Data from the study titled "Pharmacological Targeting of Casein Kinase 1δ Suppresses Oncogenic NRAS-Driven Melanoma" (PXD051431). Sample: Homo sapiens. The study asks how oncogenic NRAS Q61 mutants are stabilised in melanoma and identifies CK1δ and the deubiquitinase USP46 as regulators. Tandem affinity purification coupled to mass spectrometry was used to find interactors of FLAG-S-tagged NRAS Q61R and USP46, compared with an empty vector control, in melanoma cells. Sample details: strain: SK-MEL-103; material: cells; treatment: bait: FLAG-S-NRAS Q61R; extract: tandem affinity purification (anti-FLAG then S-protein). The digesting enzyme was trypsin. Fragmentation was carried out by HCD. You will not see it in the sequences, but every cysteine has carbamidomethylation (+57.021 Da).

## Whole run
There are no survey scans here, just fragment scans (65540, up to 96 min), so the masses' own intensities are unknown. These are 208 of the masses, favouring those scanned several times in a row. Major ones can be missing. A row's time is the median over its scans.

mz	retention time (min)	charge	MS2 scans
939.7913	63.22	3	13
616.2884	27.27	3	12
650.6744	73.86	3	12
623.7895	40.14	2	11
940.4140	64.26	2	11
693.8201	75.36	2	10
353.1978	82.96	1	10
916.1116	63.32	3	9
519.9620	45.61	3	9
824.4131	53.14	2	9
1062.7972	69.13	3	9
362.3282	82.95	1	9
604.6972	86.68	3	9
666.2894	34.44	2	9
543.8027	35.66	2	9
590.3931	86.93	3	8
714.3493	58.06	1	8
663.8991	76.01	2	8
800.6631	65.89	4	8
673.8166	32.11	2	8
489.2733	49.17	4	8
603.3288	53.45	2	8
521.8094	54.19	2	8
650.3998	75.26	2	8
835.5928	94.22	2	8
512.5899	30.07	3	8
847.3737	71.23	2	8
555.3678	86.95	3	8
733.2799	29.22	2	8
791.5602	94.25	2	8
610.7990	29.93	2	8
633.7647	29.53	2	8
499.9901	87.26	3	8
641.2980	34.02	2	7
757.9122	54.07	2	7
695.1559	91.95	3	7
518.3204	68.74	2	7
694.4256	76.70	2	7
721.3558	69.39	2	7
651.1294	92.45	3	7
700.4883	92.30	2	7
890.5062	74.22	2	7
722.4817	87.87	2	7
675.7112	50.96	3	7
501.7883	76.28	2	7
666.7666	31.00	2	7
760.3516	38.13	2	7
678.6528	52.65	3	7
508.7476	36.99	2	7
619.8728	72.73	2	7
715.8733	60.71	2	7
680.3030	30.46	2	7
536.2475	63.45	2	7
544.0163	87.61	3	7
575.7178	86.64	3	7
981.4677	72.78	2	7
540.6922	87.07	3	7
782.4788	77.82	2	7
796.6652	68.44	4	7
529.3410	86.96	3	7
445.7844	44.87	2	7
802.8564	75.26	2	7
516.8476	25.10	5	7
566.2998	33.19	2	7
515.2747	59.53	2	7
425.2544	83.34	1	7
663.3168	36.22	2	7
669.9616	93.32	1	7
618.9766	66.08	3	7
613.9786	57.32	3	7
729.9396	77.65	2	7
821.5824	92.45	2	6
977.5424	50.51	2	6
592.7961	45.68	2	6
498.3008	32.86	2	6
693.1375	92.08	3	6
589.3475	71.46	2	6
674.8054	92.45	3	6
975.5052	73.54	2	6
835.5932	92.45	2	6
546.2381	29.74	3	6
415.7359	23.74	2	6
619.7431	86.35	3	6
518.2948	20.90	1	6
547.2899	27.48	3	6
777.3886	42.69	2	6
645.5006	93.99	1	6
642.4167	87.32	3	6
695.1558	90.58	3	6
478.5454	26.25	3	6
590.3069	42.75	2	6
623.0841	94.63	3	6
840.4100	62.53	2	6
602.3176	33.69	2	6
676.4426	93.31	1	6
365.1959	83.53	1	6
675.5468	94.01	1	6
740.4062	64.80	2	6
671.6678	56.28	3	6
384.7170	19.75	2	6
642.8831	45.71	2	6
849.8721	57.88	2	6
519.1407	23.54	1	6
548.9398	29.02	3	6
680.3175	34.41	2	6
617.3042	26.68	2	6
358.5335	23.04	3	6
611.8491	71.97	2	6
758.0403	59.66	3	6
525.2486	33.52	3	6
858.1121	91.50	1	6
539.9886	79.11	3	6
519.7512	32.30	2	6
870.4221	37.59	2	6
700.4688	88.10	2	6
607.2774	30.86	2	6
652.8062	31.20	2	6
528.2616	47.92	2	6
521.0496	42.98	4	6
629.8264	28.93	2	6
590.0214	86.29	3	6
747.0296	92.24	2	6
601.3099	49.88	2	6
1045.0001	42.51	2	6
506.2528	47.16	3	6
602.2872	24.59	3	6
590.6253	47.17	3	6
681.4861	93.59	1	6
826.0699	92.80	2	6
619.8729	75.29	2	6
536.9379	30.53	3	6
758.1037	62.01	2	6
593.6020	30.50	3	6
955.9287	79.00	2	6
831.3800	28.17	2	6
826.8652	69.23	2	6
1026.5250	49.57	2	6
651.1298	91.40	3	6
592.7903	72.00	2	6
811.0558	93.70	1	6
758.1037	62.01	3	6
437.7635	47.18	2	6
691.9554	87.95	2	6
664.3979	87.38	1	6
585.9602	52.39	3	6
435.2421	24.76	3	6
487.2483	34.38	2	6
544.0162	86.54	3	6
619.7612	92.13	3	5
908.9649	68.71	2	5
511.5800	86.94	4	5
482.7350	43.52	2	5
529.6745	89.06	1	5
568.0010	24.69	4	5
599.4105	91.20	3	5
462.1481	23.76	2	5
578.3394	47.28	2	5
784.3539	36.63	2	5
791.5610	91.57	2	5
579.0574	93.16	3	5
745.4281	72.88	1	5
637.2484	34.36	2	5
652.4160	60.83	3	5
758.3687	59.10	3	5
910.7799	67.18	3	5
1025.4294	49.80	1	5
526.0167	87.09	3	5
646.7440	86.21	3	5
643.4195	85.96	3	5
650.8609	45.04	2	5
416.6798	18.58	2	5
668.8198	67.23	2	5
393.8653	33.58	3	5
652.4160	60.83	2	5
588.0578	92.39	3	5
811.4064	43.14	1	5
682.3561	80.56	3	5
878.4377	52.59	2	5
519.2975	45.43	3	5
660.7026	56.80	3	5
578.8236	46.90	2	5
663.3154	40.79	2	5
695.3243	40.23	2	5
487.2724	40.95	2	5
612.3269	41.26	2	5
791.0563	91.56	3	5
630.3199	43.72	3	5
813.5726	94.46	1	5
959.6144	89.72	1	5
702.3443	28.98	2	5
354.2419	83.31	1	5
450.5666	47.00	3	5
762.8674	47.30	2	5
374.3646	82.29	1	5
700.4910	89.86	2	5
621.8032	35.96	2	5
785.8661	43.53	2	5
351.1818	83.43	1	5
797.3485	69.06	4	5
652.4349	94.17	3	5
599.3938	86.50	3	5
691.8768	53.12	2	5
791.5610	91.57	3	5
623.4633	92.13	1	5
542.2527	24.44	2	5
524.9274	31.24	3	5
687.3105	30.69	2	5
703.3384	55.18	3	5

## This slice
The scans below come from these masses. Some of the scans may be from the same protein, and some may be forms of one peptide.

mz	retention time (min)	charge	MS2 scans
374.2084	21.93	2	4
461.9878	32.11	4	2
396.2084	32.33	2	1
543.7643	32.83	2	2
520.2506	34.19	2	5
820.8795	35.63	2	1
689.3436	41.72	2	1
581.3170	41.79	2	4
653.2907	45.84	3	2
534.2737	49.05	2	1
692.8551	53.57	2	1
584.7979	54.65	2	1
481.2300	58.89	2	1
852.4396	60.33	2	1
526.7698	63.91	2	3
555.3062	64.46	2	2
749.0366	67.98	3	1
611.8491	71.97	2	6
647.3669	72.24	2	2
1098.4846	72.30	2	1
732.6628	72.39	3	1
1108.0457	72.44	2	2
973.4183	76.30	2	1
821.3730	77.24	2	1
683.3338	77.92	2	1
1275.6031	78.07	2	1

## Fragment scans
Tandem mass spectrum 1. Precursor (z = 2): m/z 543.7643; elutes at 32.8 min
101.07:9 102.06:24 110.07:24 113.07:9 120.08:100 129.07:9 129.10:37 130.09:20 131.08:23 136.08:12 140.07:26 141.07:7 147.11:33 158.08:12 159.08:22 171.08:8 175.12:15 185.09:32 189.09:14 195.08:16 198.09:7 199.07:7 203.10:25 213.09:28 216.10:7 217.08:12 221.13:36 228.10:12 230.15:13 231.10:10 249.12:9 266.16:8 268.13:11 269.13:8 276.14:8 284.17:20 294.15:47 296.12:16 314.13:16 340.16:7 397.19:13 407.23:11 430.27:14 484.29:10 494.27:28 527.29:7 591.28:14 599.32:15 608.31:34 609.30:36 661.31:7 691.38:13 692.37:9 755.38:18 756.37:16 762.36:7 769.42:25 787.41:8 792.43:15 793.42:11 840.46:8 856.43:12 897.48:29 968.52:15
Top hit: ETTFNSIM[Oxidation]K (0.99)
Matched peaks:
  147.11 y1
  294.15 y2
  407.23 y3
  494.27 y4
  608.31 y5
  755.38 y6
  856.43 y7
  231.10 b2
  129.10 y1-18
  130.09 y1-17
  230.15 y2-64
  276.14 y2-18
  430.27 y4-64
  591.28 y5-17
  691.38 y6-64
  792.43 y7-64
  213.09 b2-18
  314.13 b3-18
  102.06 a1
  203.10 a2
  120.08 immonium F

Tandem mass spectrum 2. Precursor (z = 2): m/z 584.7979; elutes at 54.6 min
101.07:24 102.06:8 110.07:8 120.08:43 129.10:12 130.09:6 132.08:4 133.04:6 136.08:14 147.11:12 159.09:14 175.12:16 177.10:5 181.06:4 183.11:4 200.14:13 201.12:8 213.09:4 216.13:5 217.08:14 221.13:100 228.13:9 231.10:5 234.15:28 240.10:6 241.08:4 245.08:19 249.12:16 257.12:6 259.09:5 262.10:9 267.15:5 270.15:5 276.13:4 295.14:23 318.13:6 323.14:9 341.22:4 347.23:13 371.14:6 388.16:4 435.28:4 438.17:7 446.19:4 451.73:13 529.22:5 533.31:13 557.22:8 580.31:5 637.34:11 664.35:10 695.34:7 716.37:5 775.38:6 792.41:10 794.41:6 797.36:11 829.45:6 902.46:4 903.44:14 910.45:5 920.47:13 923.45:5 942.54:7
Top hit: TFQQMWISK (0.99)
Matched peaks:
  147.11 y1
  234.15 y2
  347.23 y3
  533.31 y4
  664.35 y5
  792.41 y6
  920.47 y7
  249.12 b2
  129.10 y1-18
  130.09 y1-17
  216.13 y2-18
  775.38 y6-17
  902.46 y7-18
  903.44 y7-17
  451.73 y7-18^2
  221.13 a2
  183.11 int(IS-18)
  201.12 int(IS)
  257.12 int(QQ)
  276.13 int(FQ)
  318.13 int(MW)
  388.16 int(QQM)
  446.19 int(QMW)
  101.07 immonium Q
  120.08 immonium F
  159.09 immonium W

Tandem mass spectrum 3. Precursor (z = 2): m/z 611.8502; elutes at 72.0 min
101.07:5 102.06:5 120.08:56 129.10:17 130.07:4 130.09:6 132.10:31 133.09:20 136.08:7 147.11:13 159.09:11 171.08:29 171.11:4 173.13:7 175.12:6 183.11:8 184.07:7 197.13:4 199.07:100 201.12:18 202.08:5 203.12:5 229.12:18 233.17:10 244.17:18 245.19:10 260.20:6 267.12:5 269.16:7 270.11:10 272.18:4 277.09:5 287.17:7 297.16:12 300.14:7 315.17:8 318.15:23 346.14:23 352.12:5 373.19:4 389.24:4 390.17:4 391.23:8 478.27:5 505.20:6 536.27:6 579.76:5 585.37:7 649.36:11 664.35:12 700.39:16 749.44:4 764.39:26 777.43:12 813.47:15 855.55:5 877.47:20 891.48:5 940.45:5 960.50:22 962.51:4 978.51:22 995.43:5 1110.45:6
Top hit: KYSVWIGGSIL (0.99)
Matched peaks:
  132.10 y1
  245.19 y2
  389.24 y4
  478.27 b4
  664.35 b5
  777.43 b6
  891.48 b8
  978.51 b9
  960.50 b9-18
  136.08 immonium Y
  159.09 immonium W

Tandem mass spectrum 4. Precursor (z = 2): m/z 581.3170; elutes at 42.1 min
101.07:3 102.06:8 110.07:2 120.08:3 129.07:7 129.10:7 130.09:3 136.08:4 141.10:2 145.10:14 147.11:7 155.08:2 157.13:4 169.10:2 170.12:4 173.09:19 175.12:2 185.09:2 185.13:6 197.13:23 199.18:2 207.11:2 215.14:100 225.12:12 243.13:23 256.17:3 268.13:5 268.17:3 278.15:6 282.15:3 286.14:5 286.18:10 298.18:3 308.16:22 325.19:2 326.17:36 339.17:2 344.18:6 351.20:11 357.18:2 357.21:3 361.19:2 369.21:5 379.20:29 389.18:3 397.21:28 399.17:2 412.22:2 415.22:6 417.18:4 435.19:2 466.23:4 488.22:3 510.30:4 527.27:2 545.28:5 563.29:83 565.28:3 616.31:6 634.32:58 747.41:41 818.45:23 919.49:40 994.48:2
Top hit: EITALAPSTMK (0.99)
Matched peaks:
  147.11 y1
  278.15 y2
  379.20 y3
  466.23 y4
  563.29 y5
  282.15 y5^2
  634.32 y6
  747.41 y7
  818.45 y8
  919.49 y9
  243.13 b2
  344.18 b3
  415.22 b4
  129.10 y1-18
  130.09 y1-17
  361.19 y3-18
  545.28 y5-18
  616.31 y6-18
  225.12 b2-18
  326.17 b3-18
  397.21 b4-18
  510.30 b5-18
  102.06 a1
  215.14 a2
  141.10 int(AP-28)
  145.10 int(TA-28)
  155.08 int(TA-18)
  157.13 int(AL-28)
  169.10 int(AP)
  173.09 int(TA)
  185.09 int(PS)
  185.13 int(AL)
  256.17 int(ALA)
  268.13 int(PST-18)
  268.17 int(ITA-18)
  286.14 int(PST)
  286.18 int(ITA)
  357.18 int(APST)
  357.21 int(TALA)
  369.21 int(LAPS)
  417.18 int(PSTM)

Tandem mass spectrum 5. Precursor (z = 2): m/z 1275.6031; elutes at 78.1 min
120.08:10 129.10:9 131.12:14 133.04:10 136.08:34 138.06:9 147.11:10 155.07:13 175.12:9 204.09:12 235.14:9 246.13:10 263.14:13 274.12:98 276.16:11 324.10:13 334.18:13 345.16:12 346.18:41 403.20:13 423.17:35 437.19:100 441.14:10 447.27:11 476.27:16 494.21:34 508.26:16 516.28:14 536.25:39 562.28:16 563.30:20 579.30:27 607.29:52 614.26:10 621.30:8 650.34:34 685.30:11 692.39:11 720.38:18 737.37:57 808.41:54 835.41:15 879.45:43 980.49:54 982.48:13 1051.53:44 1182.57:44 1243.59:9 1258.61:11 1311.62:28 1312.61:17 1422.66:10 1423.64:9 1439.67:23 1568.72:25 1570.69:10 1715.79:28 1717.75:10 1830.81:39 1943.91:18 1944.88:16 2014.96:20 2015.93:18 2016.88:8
Top hit: LCYVALDFEQEMATAASSSSLEK (0.99)
Matched peaks:
  147.11 y1
  276.16 y2
  476.27 y4
  563.30 y5
  650.34 y6
  737.37 y7
  808.41 y8
  879.45 y9
  980.49 y10
  1051.53 y11
  1182.57 y12
  1311.62 y13
  1439.67 y14
  1568.72 y15
  1715.79 y16
  1830.81 y17
  1943.91 y18
  274.12 b2
  437.19 b3
  536.25 b4
  607.29 b5
  720.38 b6
  835.41 b7
  1570.69 b13
  129.10 y1-18
  246.13 a2
  508.26 a4
  579.30 a5
  235.14 int(YV-28)
  263.14 int(YV)
  324.10 int(CY)
  334.18 int(YVA)
  423.17 int(CYV)
  494.21 int(CYVA)
  120.08 immonium F
  133.04 immonium C(cam)
  136.08 immonium Y

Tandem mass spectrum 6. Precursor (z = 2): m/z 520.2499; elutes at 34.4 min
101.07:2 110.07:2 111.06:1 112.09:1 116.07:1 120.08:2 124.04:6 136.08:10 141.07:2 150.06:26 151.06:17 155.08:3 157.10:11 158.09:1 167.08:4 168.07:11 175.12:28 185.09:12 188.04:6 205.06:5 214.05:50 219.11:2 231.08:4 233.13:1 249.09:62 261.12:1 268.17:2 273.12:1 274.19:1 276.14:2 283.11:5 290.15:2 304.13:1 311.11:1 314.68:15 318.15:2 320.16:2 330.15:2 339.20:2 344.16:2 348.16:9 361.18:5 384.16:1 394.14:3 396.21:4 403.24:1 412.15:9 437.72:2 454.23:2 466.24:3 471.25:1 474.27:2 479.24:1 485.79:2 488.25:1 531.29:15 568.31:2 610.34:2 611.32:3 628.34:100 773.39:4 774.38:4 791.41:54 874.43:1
Top hit: TM[Oxidation]YPGIADR (0.99)
Matched peaks:
  175.12 y1
  290.15 y2
  361.18 y3
  474.27 y4
  531.29 y5
  628.34 y6
  314.68 y6^2
  791.41 y7
  396.21 y7^2
  249.09 b2
  412.15 b3
  158.09 y1-17
  273.12 y2-17
  344.16 y3-17
  610.34 y6-18
  611.32 y6-17
  773.39 y7-18
  774.38 y7-17
  185.09 b2-64
  231.08 b2-18
  348.16 b3-64
  394.14 b3-18
  384.16 a3
  488.25 prec-64^2
  155.08 int(PG)
  233.13 int(YP-28)
  261.12 int(YP)
  268.17 int(PGI)
  283.11 int(M[Oxidation]Y-28)
  311.11 int(M[Oxidation]Y)
  318.15 int(YPG)
  339.20 int(PGIA)
  454.23 int(PGIAD)
  112.09 immonium R-17
  136.08 immonium Y

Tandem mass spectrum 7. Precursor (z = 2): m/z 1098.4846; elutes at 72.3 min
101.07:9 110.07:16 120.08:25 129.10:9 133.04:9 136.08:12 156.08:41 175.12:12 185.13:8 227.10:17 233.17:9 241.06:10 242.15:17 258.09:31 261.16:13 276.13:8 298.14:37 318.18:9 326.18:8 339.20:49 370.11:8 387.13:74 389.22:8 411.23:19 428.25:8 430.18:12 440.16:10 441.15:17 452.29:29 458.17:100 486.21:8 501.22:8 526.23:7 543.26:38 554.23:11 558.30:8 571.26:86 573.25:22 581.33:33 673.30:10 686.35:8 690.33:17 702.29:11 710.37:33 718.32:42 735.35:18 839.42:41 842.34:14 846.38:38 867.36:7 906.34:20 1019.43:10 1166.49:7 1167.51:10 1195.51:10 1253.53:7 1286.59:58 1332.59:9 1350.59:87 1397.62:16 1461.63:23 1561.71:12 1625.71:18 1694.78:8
Top hit: CPEALFQPSFLGM[Oxidation]ESCGIH (0.99)
Matched peaks:
  156.08 y1
  326.18 y3
  486.21 y4
  573.25 y5
  702.29 y6
  906.34 y8
  1019.43 y9
  1166.49 y10
  1253.53 y11
  1350.59 y12
  1625.71 y14
  258.09 b2
  387.13 b3
  458.17 b4
  571.26 b5
  718.32 b6
  846.38 b7
  1286.59 y12-64
  1461.63 y13-17
  1561.71 y14-64
  440.16 b4-18
  133.04 a1
  430.18 a4
  543.26 a5
  690.33 a6
  185.13 int(AL)
  227.10 int(PE)
  233.17 int(LF-28)
  261.16 int(LF)
  276.13 int(FQ)
  298.14 int(PEA)
  318.18 int(FLG)
  389.22 int(LFQ)
  411.23 int(PEAL)
  686.35 int(PEALFQ)
  101.07 immonium Q
  110.07 immonium H
  120.08 immonium F

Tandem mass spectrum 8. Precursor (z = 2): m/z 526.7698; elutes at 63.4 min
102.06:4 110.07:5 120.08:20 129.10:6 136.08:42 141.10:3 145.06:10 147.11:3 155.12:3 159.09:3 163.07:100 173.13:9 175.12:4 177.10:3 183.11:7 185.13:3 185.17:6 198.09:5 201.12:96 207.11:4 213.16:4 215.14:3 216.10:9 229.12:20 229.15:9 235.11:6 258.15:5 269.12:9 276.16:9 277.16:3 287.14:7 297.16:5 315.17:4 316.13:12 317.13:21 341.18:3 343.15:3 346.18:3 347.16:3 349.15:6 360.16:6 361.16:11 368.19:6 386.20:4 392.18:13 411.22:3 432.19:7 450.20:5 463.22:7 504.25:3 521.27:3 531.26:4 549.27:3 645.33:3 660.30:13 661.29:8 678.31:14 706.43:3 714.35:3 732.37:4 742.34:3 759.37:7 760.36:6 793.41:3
Top hit: DLYANTVLSG (0.99)
Matched peaks:
  163.07 y2
  276.16 y3
  229.12 b2
  392.18 b3
  463.22 b4
  678.31 b6
  145.06 y2-18
  258.15 y3-18
  660.30 b6-18
  759.37 b7-18
  760.36 b7-17
  201.12 a2
  185.17 int(VL-28)
  198.09 int(NT-18)
  207.11 int(YA-28)
  213.16 int(VL)
  216.10 int(NT)
  235.11 int(YA)
  269.12 int(ANT-18)
  277.16 int(LY)
  287.14 int(ANT)
  297.16 int(NTV-18)
  315.17 int(NTV)
  349.15 int(YAN)
  386.20 int(ANTV)
  450.20 int(YANT)
  136.08 immonium Y

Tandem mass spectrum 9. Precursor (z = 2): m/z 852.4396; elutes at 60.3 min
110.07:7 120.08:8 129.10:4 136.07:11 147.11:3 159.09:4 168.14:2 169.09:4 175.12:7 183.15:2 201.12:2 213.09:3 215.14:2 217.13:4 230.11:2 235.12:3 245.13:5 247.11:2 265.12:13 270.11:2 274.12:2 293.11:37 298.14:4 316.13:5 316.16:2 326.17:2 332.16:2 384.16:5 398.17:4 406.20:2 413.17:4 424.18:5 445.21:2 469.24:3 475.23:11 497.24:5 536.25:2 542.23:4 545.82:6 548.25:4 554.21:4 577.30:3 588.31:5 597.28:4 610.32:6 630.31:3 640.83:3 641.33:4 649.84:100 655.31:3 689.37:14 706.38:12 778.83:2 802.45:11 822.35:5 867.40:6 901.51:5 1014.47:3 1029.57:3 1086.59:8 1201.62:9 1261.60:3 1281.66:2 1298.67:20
Top hit: YELPDGQVITIGNER (0.99)
Matched peaks:
  475.23 y4
  588.31 y5
  802.45 y7
  901.51 y8
  1029.57 y9
  1086.59 y10
  1201.62 y11
  1298.67 y12
  649.84 y12^2
  706.38 y13^2
  293.11 b2
  406.20 b3
  1281.66 y12-17
  640.83 y12-18^2
  641.33 y12-17^2
  265.12 a2
  213.09 int(PD)
  215.14 int(IT)
  270.11 int(PDG)
  326.17 int(LPD)
  398.17 int(PDGQ)
  497.24 int(PDGQV)
  610.32 int(PDGQVI)

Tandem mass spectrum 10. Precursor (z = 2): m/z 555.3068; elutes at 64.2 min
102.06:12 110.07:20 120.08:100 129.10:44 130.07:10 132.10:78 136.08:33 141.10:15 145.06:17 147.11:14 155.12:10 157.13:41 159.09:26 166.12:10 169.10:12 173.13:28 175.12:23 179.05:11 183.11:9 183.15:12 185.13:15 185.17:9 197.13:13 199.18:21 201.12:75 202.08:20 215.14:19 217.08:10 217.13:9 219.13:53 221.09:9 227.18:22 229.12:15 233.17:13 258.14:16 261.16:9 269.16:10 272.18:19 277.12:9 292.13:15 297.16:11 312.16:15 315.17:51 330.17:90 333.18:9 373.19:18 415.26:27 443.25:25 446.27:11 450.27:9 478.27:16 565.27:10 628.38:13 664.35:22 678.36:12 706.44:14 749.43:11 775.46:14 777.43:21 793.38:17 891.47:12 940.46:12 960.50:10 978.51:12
Compared with scan 3, the neutral mass is about 113.09 Da lighter. Shared peaks include that scan's b4, b5, b6, b8, b9 and y1.
Top hit: KYSVWIGGSI (0.99)
Matched peaks:
  132.10 y1
  219.13 y2
  333.18 y4
  446.27 y5
  478.27 b4
  664.35 b5
  777.43 b6
  891.47 b8
  978.51 b9
  201.12 y2-18
  258.14 y3-18
  315.17 y4-18
  960.50 b9-18
  450.27 a4
  749.43 a6
  202.08 int(GGS)
  373.19 int(SVW)
  136.08 immonium Y
  159.09 immonium W

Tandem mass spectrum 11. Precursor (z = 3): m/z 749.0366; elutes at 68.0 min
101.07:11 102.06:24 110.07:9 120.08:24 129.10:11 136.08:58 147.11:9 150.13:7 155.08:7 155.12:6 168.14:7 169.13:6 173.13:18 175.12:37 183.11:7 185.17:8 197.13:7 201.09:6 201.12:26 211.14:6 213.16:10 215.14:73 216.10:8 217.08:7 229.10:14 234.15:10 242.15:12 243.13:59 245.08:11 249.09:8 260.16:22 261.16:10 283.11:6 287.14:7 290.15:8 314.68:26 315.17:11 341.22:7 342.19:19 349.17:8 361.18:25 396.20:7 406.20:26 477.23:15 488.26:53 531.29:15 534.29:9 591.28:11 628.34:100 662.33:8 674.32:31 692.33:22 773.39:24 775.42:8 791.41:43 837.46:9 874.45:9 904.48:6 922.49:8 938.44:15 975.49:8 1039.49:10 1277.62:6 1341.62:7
Top hit: no reliable match

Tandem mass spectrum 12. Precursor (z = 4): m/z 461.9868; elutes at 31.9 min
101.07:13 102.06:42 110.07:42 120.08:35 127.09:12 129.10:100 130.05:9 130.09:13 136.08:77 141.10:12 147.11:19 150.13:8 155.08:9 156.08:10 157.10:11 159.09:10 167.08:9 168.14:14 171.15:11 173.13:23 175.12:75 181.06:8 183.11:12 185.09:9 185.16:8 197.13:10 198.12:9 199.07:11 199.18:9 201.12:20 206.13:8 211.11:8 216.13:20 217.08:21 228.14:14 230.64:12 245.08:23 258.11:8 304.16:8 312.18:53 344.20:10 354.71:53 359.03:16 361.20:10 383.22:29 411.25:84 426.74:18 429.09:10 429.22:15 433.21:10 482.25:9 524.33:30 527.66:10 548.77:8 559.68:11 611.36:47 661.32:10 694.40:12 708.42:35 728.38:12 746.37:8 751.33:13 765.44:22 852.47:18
Top hit: ISKQEYDESGPSIVHR (0.99)
Matched peaks:
  175.12 y1
  312.18 y2
  411.25 y3
  206.13 y3^2
  524.33 y4
  611.36 y5
  708.42 y6
  354.71 y6^2
  765.44 y7
  383.22 y7^2
  852.47 y8
  426.74 y8^2
  548.77 y10^2
  201.12 b2
  482.25 y9-18^2
  183.11 b2-18
  173.13 a2
  127.09 int(GP-28)
  155.08 int(GP)
  157.10 int(PS-28)
  167.08 int(PS-18)
  185.09 int(PS)
  198.12 int(SK-18)
  199.07 int(ES-18)
  216.13 int(SK)
  217.08 int(ES)
  245.08 int(DE)
  258.11 int(QE)
  344.20 int(SKQ)
  101.07 immonium Q
  102.06 immonium E
  110.07 immonium H
  136.08 immonium Y

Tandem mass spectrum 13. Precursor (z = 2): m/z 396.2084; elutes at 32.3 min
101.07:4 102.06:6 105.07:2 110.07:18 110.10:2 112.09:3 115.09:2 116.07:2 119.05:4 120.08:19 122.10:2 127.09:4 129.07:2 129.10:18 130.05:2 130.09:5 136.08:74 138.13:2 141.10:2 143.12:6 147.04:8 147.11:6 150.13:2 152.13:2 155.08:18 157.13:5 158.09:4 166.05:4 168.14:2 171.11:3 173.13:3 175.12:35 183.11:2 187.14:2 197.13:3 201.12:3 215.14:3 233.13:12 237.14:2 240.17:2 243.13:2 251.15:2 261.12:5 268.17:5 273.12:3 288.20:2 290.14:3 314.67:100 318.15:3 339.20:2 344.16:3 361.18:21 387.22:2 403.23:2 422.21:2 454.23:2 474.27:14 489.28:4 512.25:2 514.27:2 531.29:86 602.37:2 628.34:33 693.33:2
Compared with scan 6, the neutral mass is about 248.08 Da lighter. The peaks in common include scan 6's y1, y2, y3, y4, y5, y6 and y6^2.
Top hit: YPGIADR (0.99)
Matched peaks:
  175.12 y1
  290.14 y2
  361.18 y3
  474.27 y4
  531.29 y5
  628.34 y6
  314.67 y6^2
  261.12 b2
  318.15 b3
  158.09 y1-17
  273.12 y2-17
  344.16 y3-17
  514.27 y5-17
  233.13 a2
  127.09 int(PG-28)
  143.12 int(GI-28)
  155.08 int(PG)
  171.11 int(GI)
  268.17 int(PGI)
  339.20 int(PGIA)
  454.23 int(PGIAD)
  112.09 immonium R-17
  136.08 immonium Y

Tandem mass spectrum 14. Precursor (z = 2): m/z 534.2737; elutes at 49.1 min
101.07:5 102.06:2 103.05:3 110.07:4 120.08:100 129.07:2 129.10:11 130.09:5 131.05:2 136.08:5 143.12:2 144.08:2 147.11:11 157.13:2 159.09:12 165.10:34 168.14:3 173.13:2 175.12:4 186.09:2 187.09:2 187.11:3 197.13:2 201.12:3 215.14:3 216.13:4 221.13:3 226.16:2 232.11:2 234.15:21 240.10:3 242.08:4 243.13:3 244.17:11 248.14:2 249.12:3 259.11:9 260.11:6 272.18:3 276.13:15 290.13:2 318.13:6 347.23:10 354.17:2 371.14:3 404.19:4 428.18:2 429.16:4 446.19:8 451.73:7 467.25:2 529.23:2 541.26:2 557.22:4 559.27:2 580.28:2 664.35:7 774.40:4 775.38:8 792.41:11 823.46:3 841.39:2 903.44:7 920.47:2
Against scan 2, the neutral mass is about 101.05 Da lighter. Recurring here: scan 2's y1, y2, y3, y5, y6 and y7.
Top hit: FQQMWISK (0.99)
Matched peaks:
  147.11 y1
  234.15 y2
  347.23 y3
  664.35 y5
  792.41 y6
  920.47 y7
  276.13 b2
  404.19 b3
  129.10 y1-18
  130.09 y1-17
  216.13 y2-18
  774.40 y6-18
  775.38 y6-17
  903.44 y7-17
  451.73 y7-18^2
  259.11 b2-17
  248.14 a2
  173.13 int(IS-28)
  201.12 int(IS)
  232.11 int(QM-28)
  260.11 int(QM)
  290.13 int(MW-28)
  318.13 int(MW)
  446.19 int(QMW)
  559.27 int(QMWI)
  101.07 immonium Q
  120.08 immonium F
  159.09 immonium W

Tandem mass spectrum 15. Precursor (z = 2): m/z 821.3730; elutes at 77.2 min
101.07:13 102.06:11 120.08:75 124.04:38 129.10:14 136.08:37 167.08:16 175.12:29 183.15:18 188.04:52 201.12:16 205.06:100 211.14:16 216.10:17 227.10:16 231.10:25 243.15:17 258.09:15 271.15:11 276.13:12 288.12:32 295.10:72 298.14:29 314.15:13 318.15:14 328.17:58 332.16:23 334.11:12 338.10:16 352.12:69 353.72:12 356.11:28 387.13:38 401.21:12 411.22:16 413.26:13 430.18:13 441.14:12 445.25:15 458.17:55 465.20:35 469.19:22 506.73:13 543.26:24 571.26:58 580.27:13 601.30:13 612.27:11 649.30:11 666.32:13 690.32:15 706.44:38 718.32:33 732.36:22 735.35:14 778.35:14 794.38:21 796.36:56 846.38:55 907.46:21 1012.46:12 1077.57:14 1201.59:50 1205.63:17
Relative to scan 7, the neutral mass is about 554.22 Da lighter. The peaks in common include that scan's b2, b3, b4, b5, b6 and b7. Moved by the same mass: scan 7's y8 to 352.12 (y3 here), y9 to 465.20 (y4 here), y10 to 612.27 (y5 here), y12 to 796.36 (y7 here).
Top hit: CPEALFQPSFLGM[Oxidation]E (0.99)
Matched peaks:
  295.10 y2
  352.12 y3
  465.20 y4
  612.27 y5
  796.36 y7
  258.09 b2
  387.13 b3
  458.17 b4
  571.26 b5
  718.32 b6
  846.38 b7
  231.10 y2-64
  288.12 y3-64
  334.11 y3-18
  732.36 y7-64
  778.35 y7-18
  1012.46 b9-18
  430.18 a4
  543.26 a5
  298.14 int(PEA)
  318.15 int(LGM[Oxidation])
  332.16 int(PSF)
  411.22 int(PEAL)
  445.25 int(PSFL)
  649.30 int(PSFLGM[Oxidation])
  101.07 immonium Q
  102.06 immonium E
  120.08 immonium F

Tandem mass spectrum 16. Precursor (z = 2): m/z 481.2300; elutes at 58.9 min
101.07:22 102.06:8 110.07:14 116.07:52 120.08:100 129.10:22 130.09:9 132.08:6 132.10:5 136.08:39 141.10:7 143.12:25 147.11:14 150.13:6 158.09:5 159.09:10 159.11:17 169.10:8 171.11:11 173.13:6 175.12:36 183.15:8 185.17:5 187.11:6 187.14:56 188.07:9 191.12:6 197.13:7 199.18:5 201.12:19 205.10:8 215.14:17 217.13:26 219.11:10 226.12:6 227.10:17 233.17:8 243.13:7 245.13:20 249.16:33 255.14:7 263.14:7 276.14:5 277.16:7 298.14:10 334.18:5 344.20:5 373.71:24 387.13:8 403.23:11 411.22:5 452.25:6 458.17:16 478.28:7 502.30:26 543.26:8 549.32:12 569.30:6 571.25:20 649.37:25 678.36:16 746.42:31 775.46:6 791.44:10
Top hit: CPEALFQP (0.35); alternatively CPEAIFQP (0.35); alternatively something else (0.30)
Mass alone cannot separate the I and L versions.
Matched peaks, assuming the first:
  116.07 y1
  387.13 b3
  458.17 b4
  571.25 b5
  226.12 y2-18
  227.10 y2-17
  543.26 a5
  298.14 int(PEA)
  411.22 int(PEAL)
  101.07 immonium Q
  102.06 immonium E
  120.08 immonium F

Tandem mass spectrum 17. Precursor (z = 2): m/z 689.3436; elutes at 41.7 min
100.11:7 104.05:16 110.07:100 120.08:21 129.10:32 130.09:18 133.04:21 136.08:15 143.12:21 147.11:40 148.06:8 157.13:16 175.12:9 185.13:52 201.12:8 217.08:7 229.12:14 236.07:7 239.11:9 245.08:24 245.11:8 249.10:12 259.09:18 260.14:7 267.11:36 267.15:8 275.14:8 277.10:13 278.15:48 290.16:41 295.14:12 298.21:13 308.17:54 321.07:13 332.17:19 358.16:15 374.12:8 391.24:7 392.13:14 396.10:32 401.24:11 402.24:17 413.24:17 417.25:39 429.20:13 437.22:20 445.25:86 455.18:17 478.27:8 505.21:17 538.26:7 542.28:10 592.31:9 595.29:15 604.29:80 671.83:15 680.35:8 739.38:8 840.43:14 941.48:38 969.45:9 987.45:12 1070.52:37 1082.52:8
Top hit: GIHETTFNSIMK (0.90)
Matched peaks:
  147.11 y1
  278.15 y2
  391.24 y3
  478.27 y4
  592.31 y5
  739.38 y6
  840.43 y7
  941.48 y8
  1070.52 y9
  604.29 y10^2
  308.17 b3
  437.22 b4
  538.26 b5
  987.45 b9
  129.10 y1-18
  130.09 y1-17
  260.14 y2-18
  595.29 y10-18^2
  290.16 b3-18
  969.45 b9-18
  1082.52 b10-18
  143.12 a2
  680.35 prec-18^2
  201.12 int(SI)
  239.11 int(HE-28)
  249.10 int(HE-18)
  267.11 int(HE)
  332.17 int(SIM)
  104.05 immonium M
  110.07 immonium H
  120.08 immonium F

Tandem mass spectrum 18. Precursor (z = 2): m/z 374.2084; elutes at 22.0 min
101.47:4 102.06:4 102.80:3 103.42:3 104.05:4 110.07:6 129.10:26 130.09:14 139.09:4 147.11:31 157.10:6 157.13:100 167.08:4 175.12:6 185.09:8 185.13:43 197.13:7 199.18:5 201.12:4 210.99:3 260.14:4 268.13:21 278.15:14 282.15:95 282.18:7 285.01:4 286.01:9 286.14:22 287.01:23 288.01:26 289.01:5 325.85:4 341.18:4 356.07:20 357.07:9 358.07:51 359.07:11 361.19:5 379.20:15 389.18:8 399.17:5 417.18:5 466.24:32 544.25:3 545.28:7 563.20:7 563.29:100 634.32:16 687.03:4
Against scan 4, the neutral mass is about 414.22 Da lighter. Shared peaks include scan 4's y1, y2, y3, y4, y5, y5^2 and y6.
Top hit: LAPSTMK (0.99)
Matched peaks:
  147.11 y1
  278.15 y2
  379.20 y3
  466.24 y4
  563.29 y5
  282.15 y5^2
  634.32 y6
  185.13 b2
  282.18 b3
  129.10 y1-18
  130.09 y1-17
  260.14 y2-18
  361.19 y3-18
  545.28 y5-18
  157.13 a2
  157.10 int(PS-28)
  167.08 int(PS-18)
  185.09 int(PS)
  268.13 int(PST-18)
  286.14 int(PST)
  417.18 int(PSTM)
  104.05 immonium M

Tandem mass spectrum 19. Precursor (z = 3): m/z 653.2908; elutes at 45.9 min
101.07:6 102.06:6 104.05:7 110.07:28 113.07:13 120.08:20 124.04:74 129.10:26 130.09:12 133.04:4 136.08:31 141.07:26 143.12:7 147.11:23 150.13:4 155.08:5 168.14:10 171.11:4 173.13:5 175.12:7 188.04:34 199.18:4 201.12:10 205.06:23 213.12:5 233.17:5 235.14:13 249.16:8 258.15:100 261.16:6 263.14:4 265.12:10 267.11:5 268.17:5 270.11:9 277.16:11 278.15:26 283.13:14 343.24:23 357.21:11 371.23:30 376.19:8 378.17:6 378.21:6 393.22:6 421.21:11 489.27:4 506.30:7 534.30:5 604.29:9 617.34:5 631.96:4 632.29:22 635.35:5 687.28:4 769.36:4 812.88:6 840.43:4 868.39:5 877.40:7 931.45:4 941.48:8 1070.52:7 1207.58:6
Compared with scan 17, the neutral mass is about 580.18 Da heavier. The peaks in common include scan 17's y1, y2, y7, y8, y9 and y10^2.
Top hit: GM[Oxidation]ESCGIHETTFNSIMK (0.99)
Matched peaks:
  147.11 y1
  278.15 y2
  840.43 y7
  941.48 y8
  1070.52 y9
  1207.58 y10
  604.29 y10^2
  769.36 y13^2
  812.88 y14^2
  877.40 y15^2
  205.06 b2
  129.10 y1-18
  130.09 y1-17
  868.39 y15-18^2
  141.07 b2-64
  270.11 b3-64
  687.28 b7-64
  631.96 prec-64^3
  102.06 immonium E
  104.05 immonium M
  110.07 immonium H
  120.08 immonium F
  133.04 immonium C(cam)

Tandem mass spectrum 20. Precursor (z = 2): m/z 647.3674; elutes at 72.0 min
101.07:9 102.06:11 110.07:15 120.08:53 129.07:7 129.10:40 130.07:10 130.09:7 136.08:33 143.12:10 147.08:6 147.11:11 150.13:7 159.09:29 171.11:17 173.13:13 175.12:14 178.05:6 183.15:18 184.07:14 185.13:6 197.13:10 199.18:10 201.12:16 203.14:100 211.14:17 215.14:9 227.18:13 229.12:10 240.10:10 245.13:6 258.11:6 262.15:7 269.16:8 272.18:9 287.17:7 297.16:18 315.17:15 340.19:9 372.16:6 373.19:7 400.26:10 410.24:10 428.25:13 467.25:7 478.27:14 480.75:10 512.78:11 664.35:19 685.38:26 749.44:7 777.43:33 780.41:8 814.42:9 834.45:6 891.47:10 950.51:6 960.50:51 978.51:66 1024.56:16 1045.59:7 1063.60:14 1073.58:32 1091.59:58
Compared with scan 3, the neutral mass is about 71.03 Da heavier. The peaks in common include scan 3's b4, b5, b6, b8 and b9. Shifted by that mass: that scan's y1 to 203.14 (y2 here).
Top hit: KYSVWIGGSILA (0.99)
Matched peaks:
  203.14 y2
  478.27 b4
  664.35 b5
  777.43 b6
  834.45 b7
  891.47 b8
  978.51 b9
  1091.59 b10
  185.13 y2-18
  960.50 b9-18
  480.75 b9-18^2
  1073.58 b10-18
  749.44 a6
  950.51 a9
  1063.60 a10
  143.12 int(IG-28)
  171.11 int(IG)
  173.13 int(SI-28)
  199.18 int(IL-28)
  201.12 int(SI)
  227.18 int(IL)
  315.17 int(IGGS)
  373.19 int(SVW)
  136.08 immonium Y
  159.09 immonium W

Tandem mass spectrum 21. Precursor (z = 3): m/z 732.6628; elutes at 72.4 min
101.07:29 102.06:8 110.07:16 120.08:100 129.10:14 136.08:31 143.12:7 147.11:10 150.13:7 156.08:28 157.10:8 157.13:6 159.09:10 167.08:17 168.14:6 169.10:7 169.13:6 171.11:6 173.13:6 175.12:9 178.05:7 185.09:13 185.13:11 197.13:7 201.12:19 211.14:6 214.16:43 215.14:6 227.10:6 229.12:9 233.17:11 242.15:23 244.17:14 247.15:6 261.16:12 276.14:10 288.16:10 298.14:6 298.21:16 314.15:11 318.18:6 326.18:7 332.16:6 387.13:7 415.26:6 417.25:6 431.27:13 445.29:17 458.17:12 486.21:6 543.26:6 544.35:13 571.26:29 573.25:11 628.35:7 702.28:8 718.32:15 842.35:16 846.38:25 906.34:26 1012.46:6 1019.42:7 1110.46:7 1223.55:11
Same neutral mass as scan 7, at another charge and at about the same time. Recurring here: scan 7's b7, y1, y3, y4, y5, y6, y8 and y9.
Top hit: CPEALFQPSFLGM[Oxidation]ESCGIH (0.99)
Matched peaks:
  156.08 y1
  326.18 y3
  486.21 y4
  573.25 y5
  702.28 y6
  906.34 y8
  1019.42 y9
  387.13 b3
  458.17 b4
  571.26 b5
  718.32 b6
  846.38 b7
  842.35 y8-64
  1012.46 b9-18
  543.26 a5
  298.14 int(PEA)
  314.15 int(PSF-18)
  318.18 int(FLG)
  332.16 int(PSF)
  101.07 immonium Q
  102.06 immonium E
  110.07 immonium H
  120.08 immonium F

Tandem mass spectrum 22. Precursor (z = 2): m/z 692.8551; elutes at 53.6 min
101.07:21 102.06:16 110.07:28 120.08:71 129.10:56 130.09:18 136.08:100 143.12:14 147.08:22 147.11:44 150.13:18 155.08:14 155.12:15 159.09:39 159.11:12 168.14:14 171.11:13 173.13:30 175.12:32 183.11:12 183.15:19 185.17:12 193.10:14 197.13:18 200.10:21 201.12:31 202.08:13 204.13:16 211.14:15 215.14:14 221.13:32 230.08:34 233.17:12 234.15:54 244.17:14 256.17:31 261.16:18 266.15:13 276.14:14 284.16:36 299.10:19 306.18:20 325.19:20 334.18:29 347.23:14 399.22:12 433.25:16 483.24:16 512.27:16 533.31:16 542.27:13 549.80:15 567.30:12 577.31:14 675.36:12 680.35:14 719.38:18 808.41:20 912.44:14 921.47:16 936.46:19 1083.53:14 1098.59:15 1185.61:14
Compared with scan 2, this peptide measures about 216.11 Da heavier. Shared peaks include scan 2's y1, y2, y3 and y4.
Top hit: LSTFQQM[Oxidation]WISK (0.99)
Matched peaks:
  147.11 y1
  234.15 y2
  347.23 y3
  533.31 y4
  680.35 y5
  808.41 y6
  936.46 y7
  1083.53 y8
  542.27 y8^2
  201.12 b2
  129.10 y1-18
  130.09 y1-17
  183.11 b2-18
  284.16 b3-18
  173.13 a2
  101.07 immonium Q
  120.08 immonium F
  159.09 immonium W

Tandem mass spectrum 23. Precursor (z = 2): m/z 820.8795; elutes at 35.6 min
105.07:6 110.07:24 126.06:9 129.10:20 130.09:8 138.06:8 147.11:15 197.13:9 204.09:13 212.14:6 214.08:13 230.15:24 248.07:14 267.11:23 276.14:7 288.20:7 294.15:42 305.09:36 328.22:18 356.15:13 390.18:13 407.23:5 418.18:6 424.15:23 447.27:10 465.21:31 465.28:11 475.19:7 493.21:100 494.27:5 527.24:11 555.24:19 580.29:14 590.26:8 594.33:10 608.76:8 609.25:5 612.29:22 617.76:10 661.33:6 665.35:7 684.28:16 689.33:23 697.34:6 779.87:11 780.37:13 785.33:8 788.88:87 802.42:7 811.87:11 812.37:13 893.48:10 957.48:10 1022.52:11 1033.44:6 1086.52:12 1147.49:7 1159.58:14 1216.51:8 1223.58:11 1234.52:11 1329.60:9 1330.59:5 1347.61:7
Against scan 1, this peptide measures about 554.23 Da heavier. Recurring here: scan 1's y1, y2, y3 and y4. Shifted by that mass: that scan's b2 to 785.33 (b7 here).
Top hit: SCGIHETTFNSIM[Oxidation]K (0.99)
Matched peaks:
  147.11 y1
  294.15 y2
  407.23 y3
  494.27 y4
  957.48 y8
  1086.52 y9
  1223.58 y10
  612.29 y10^2
  697.34 y12^2
  248.07 b2
  305.09 b3
  418.18 b4
  555.24 b5
  684.28 b6
  785.33 b7
  1033.44 b9
  1147.49 b10
  1234.52 b11
  617.76 b11^2
  1347.61 b12
  129.10 y1-18
  130.09 y1-17
  230.15 y2-64
  276.14 y2-18
  893.48 y8-64
  1022.52 y9-64
  1159.58 y10-64
  580.29 y10-64^2
  665.35 y12-64^2
  1216.51 b11-18
  608.76 b11-18^2
  609.25 b11-17^2
  1329.60 b12-18
  1330.59 b12-17
  390.18 a4
  527.24 a5
  788.88 prec-64^2
  811.87 prec-18^2
  110.07 immonium H
  812.37 prec-18^2 isotope

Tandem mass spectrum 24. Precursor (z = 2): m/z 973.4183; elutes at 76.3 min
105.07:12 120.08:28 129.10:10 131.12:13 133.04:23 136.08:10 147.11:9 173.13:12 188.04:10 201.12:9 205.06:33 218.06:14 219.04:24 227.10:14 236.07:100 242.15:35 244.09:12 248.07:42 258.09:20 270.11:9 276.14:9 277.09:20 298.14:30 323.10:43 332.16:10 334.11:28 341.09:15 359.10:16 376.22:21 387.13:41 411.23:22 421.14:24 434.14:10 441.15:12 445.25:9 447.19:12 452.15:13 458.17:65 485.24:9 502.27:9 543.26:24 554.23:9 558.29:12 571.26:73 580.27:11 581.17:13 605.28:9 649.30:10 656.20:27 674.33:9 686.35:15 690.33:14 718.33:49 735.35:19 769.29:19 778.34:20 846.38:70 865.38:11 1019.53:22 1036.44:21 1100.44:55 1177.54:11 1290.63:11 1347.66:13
Against scan 7, this peptide measures about 250.13 Da lighter. Shared peaks include scan 7's b2, b3, b4, b5, b6 and b7. Shifted by that mass: scan 7's y6 to 452.15 (y4 here), y8 to 656.20 (y6 here), y9 to 769.29 (y7 here), y12 to 1100.44 (y10 here).
Top hit: CPEALFQPSFLGM[Oxidation]ESCG (0.99)
Matched peaks:
  236.07 y2
  323.10 y3
  452.15 y4
  656.20 y6
  769.29 y7
  1100.44 y10
  258.09 b2
  387.13 b3
  458.17 b4
  571.26 b5
  718.33 b6
  846.38 b7
  1177.54 b10
  1290.63 b11
  218.06 y2-18
  434.14 y4-18
  581.17 y5-18
  1036.44 y10-64
  133.04 a1
  543.26 a5
  690.33 a6
  205.06 int(GM[Oxidation])
  227.10 int(PE)
  248.07 int(SC)
  276.14 int(FQ)
  277.09 int(M[Oxidation]E)
  298.14 int(PEA)
  332.16 int(PSF)
  334.11 int(GM[Oxidation]E)
  411.23 int(PEAL)
  421.14 int(GM[Oxidation]ES)
  445.25 int(PSFL)
  447.19 int(LGM[Oxidation]E)
  502.27 int(PSFLG)
  558.29 int(PEALF)
  649.30 int(PSFLGM[Oxidation])
  686.35 int(PEALFQ)
  120.08 immonium F

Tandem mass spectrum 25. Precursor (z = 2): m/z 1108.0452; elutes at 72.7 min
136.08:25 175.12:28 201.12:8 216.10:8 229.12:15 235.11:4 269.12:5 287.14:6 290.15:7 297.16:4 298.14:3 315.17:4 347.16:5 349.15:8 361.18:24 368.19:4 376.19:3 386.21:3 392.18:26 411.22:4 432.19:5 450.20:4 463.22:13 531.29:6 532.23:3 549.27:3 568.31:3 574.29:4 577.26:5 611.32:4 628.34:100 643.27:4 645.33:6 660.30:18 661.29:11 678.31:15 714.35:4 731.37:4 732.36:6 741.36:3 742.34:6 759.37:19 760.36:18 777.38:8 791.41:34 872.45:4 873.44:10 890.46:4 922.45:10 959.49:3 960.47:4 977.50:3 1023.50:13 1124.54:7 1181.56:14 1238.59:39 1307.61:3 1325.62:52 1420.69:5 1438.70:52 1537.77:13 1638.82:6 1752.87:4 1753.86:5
Relative to scan 8, the neutral mass is about 1162.55 Da heavier. Recurring here: that scan's b2, b3, b4 and b6. Moved by the same mass: scan 8's y2 to 1325.62 (y13 here), y3 to 1438.70 (y14 here).
Top hit: DLYANTVLSGGTTMYPGIADR (0.99)
Matched peaks:
  175.12 y1
  290.15 y2
  361.18 y3
  531.29 y5
  628.34 y6
  791.41 y7
  922.45 y8
  1023.50 y9
  1124.54 y10
  1181.56 y11
  1238.59 y12
  1325.62 y13
  1438.70 y14
  1537.77 y15
  1638.82 y16
  1752.87 y17
  229.12 b2
  392.18 b3
  463.22 b4
  577.26 b5
  678.31 b6
  777.38 b7
  890.46 b8
  977.50 b9
  611.32 y6-17
  1307.61 y13-18
  1420.69 y14-18
  660.30 b6-18
  759.37 b7-18
  760.36 b7-17
  872.45 b8-18
  873.44 b8-17
  959.49 b9-18
  960.47 b9-17
  201.12 a2
  549.27 a5
  216.10 int(NT)
  235.11 int(YA)
  269.12 int(ANT-18)
  287.14 int(ANT)
  297.16 int(NTV-18)
  315.17 int(NTV)
  349.15 int(YAN)
  386.21 int(ANTV)
  450.20 int(YANT)
  136.08 immonium Y
  1753.86 y17 isotope

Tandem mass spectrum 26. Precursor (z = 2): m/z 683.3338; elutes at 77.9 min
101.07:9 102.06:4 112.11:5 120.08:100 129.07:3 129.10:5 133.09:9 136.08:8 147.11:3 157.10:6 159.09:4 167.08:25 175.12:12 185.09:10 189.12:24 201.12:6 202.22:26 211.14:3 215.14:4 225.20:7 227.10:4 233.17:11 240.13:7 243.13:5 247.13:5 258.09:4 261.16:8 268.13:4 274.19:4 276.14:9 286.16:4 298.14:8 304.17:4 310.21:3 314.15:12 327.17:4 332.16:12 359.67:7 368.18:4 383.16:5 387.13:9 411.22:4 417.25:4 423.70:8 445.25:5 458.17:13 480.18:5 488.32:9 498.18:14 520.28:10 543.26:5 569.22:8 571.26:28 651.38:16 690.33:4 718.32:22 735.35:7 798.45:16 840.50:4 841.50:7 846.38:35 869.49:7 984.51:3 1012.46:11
Top hit: CPEAIFQPSFLG (0.50); alternatively CPEALFQPSFLG (0.50)
Mass alone cannot separate the I and L versions.
Matched peaks, assuming the first:
  189.12 y2
  520.28 y5
  258.09 b2
  387.13 b3
  458.17 b4
  571.26 b5
  718.32 b6
  846.38 b7
  1012.46 b9-18
  543.26 a5
  690.33 a6
  298.14 int(PEA)
  314.15 int(PSF-18)
  332.16 int(PSF)
  411.22 int(PEAI)
  445.25 int(PSFL)
  101.07 immonium Q
  102.06 immonium E
  120.08 immonium F

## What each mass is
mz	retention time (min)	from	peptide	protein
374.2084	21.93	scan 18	LAPSTMK	ACTG1 (or a close relative)
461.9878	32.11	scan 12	ISKQEYDESGPSIVHR	ACTG1 (or a close relative)
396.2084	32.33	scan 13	YPGIADR	ACTG1 (or a close relative)
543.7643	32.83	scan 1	ETTFNSIM[Oxidation]K	ACTG1 (or a close relative)
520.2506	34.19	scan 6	TM[Oxidation]YPGIADR	ACTG1 (or a close relative)
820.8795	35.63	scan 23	SCGIHETTFNSIM[Oxidation]K	ACTG1 (or a close relative)
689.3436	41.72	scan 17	GIHETTFNSIMK	ACTG1 (or a close relative)
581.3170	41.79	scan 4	EITALAPSTMK	ACTG1 (or a close relative)
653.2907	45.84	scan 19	GM[Oxidation]ESCGIHETTFNSIMK	ACTG1 (or a close relative)
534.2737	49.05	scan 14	FQQMWISK	ACTG1 (or a close relative)
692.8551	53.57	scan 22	LSTFQQM[Oxidation]WISK	ACTG1 (or a close relative)
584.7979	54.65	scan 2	TFQQMWISK	ACTG1 (or a close relative)
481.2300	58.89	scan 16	CPEALFQP (only a guess)	ACTG1 (or a close relative), if the peptide is right
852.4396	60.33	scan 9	YELPDGQVITIGNER	ACTG1 (or a close relative)
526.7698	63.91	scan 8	DLYANTVLSG	ACTG1 (or a close relative)
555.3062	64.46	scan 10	KYSVWIGGSI	ACTG1 (or a close relative)
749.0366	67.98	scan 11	unlabelled	-
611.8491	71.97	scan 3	KYSVWIGGSIL	ACTG1 (or a close relative)
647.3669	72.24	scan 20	KYSVWIGGSILA	ACTG1 (or a close relative)
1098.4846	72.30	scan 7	CPEALFQPSFLGM[Oxidation]ESCGIH	ACTG1 (or a close relative)
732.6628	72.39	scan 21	CPEALFQPSFLGM[Oxidation]ESCGIH	ACTG1 (or a close relative)
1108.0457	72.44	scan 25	DLYANTVLSGGTTMYPGIADR	ACTG1 (or a close relative)
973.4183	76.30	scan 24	CPEALFQPSFLGM[Oxidation]ESCG	ACTG1 (or a close relative)
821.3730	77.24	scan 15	CPEALFQPSFLGM[Oxidation]E	ACTG1 (or a close relative)
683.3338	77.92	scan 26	CPEAIFQPSFLG (I or L uncertain)	ACTG1 (or a close relative)
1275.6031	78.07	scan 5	LCYVALDFEQEMATAASSSSLEK	ACTG1 (or a close relative)

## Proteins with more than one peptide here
- Scans 1, 2, 3, 4, 5, 6, 7, 8, 9, 10, 12, 13, 14, 15, 17, 18, 19, 20, 21, 22, 23, 24, 25 and 26: 23 peptides of Actin, cytoplasmic 2 (ACTG1, P63261). These scans cover residues 216-238, 240-254, 257-284, 292-312, 316-326, 336-347 and 349-372 of its 375 residues. Each could also come from a close relative. Scan 16 may belong here too.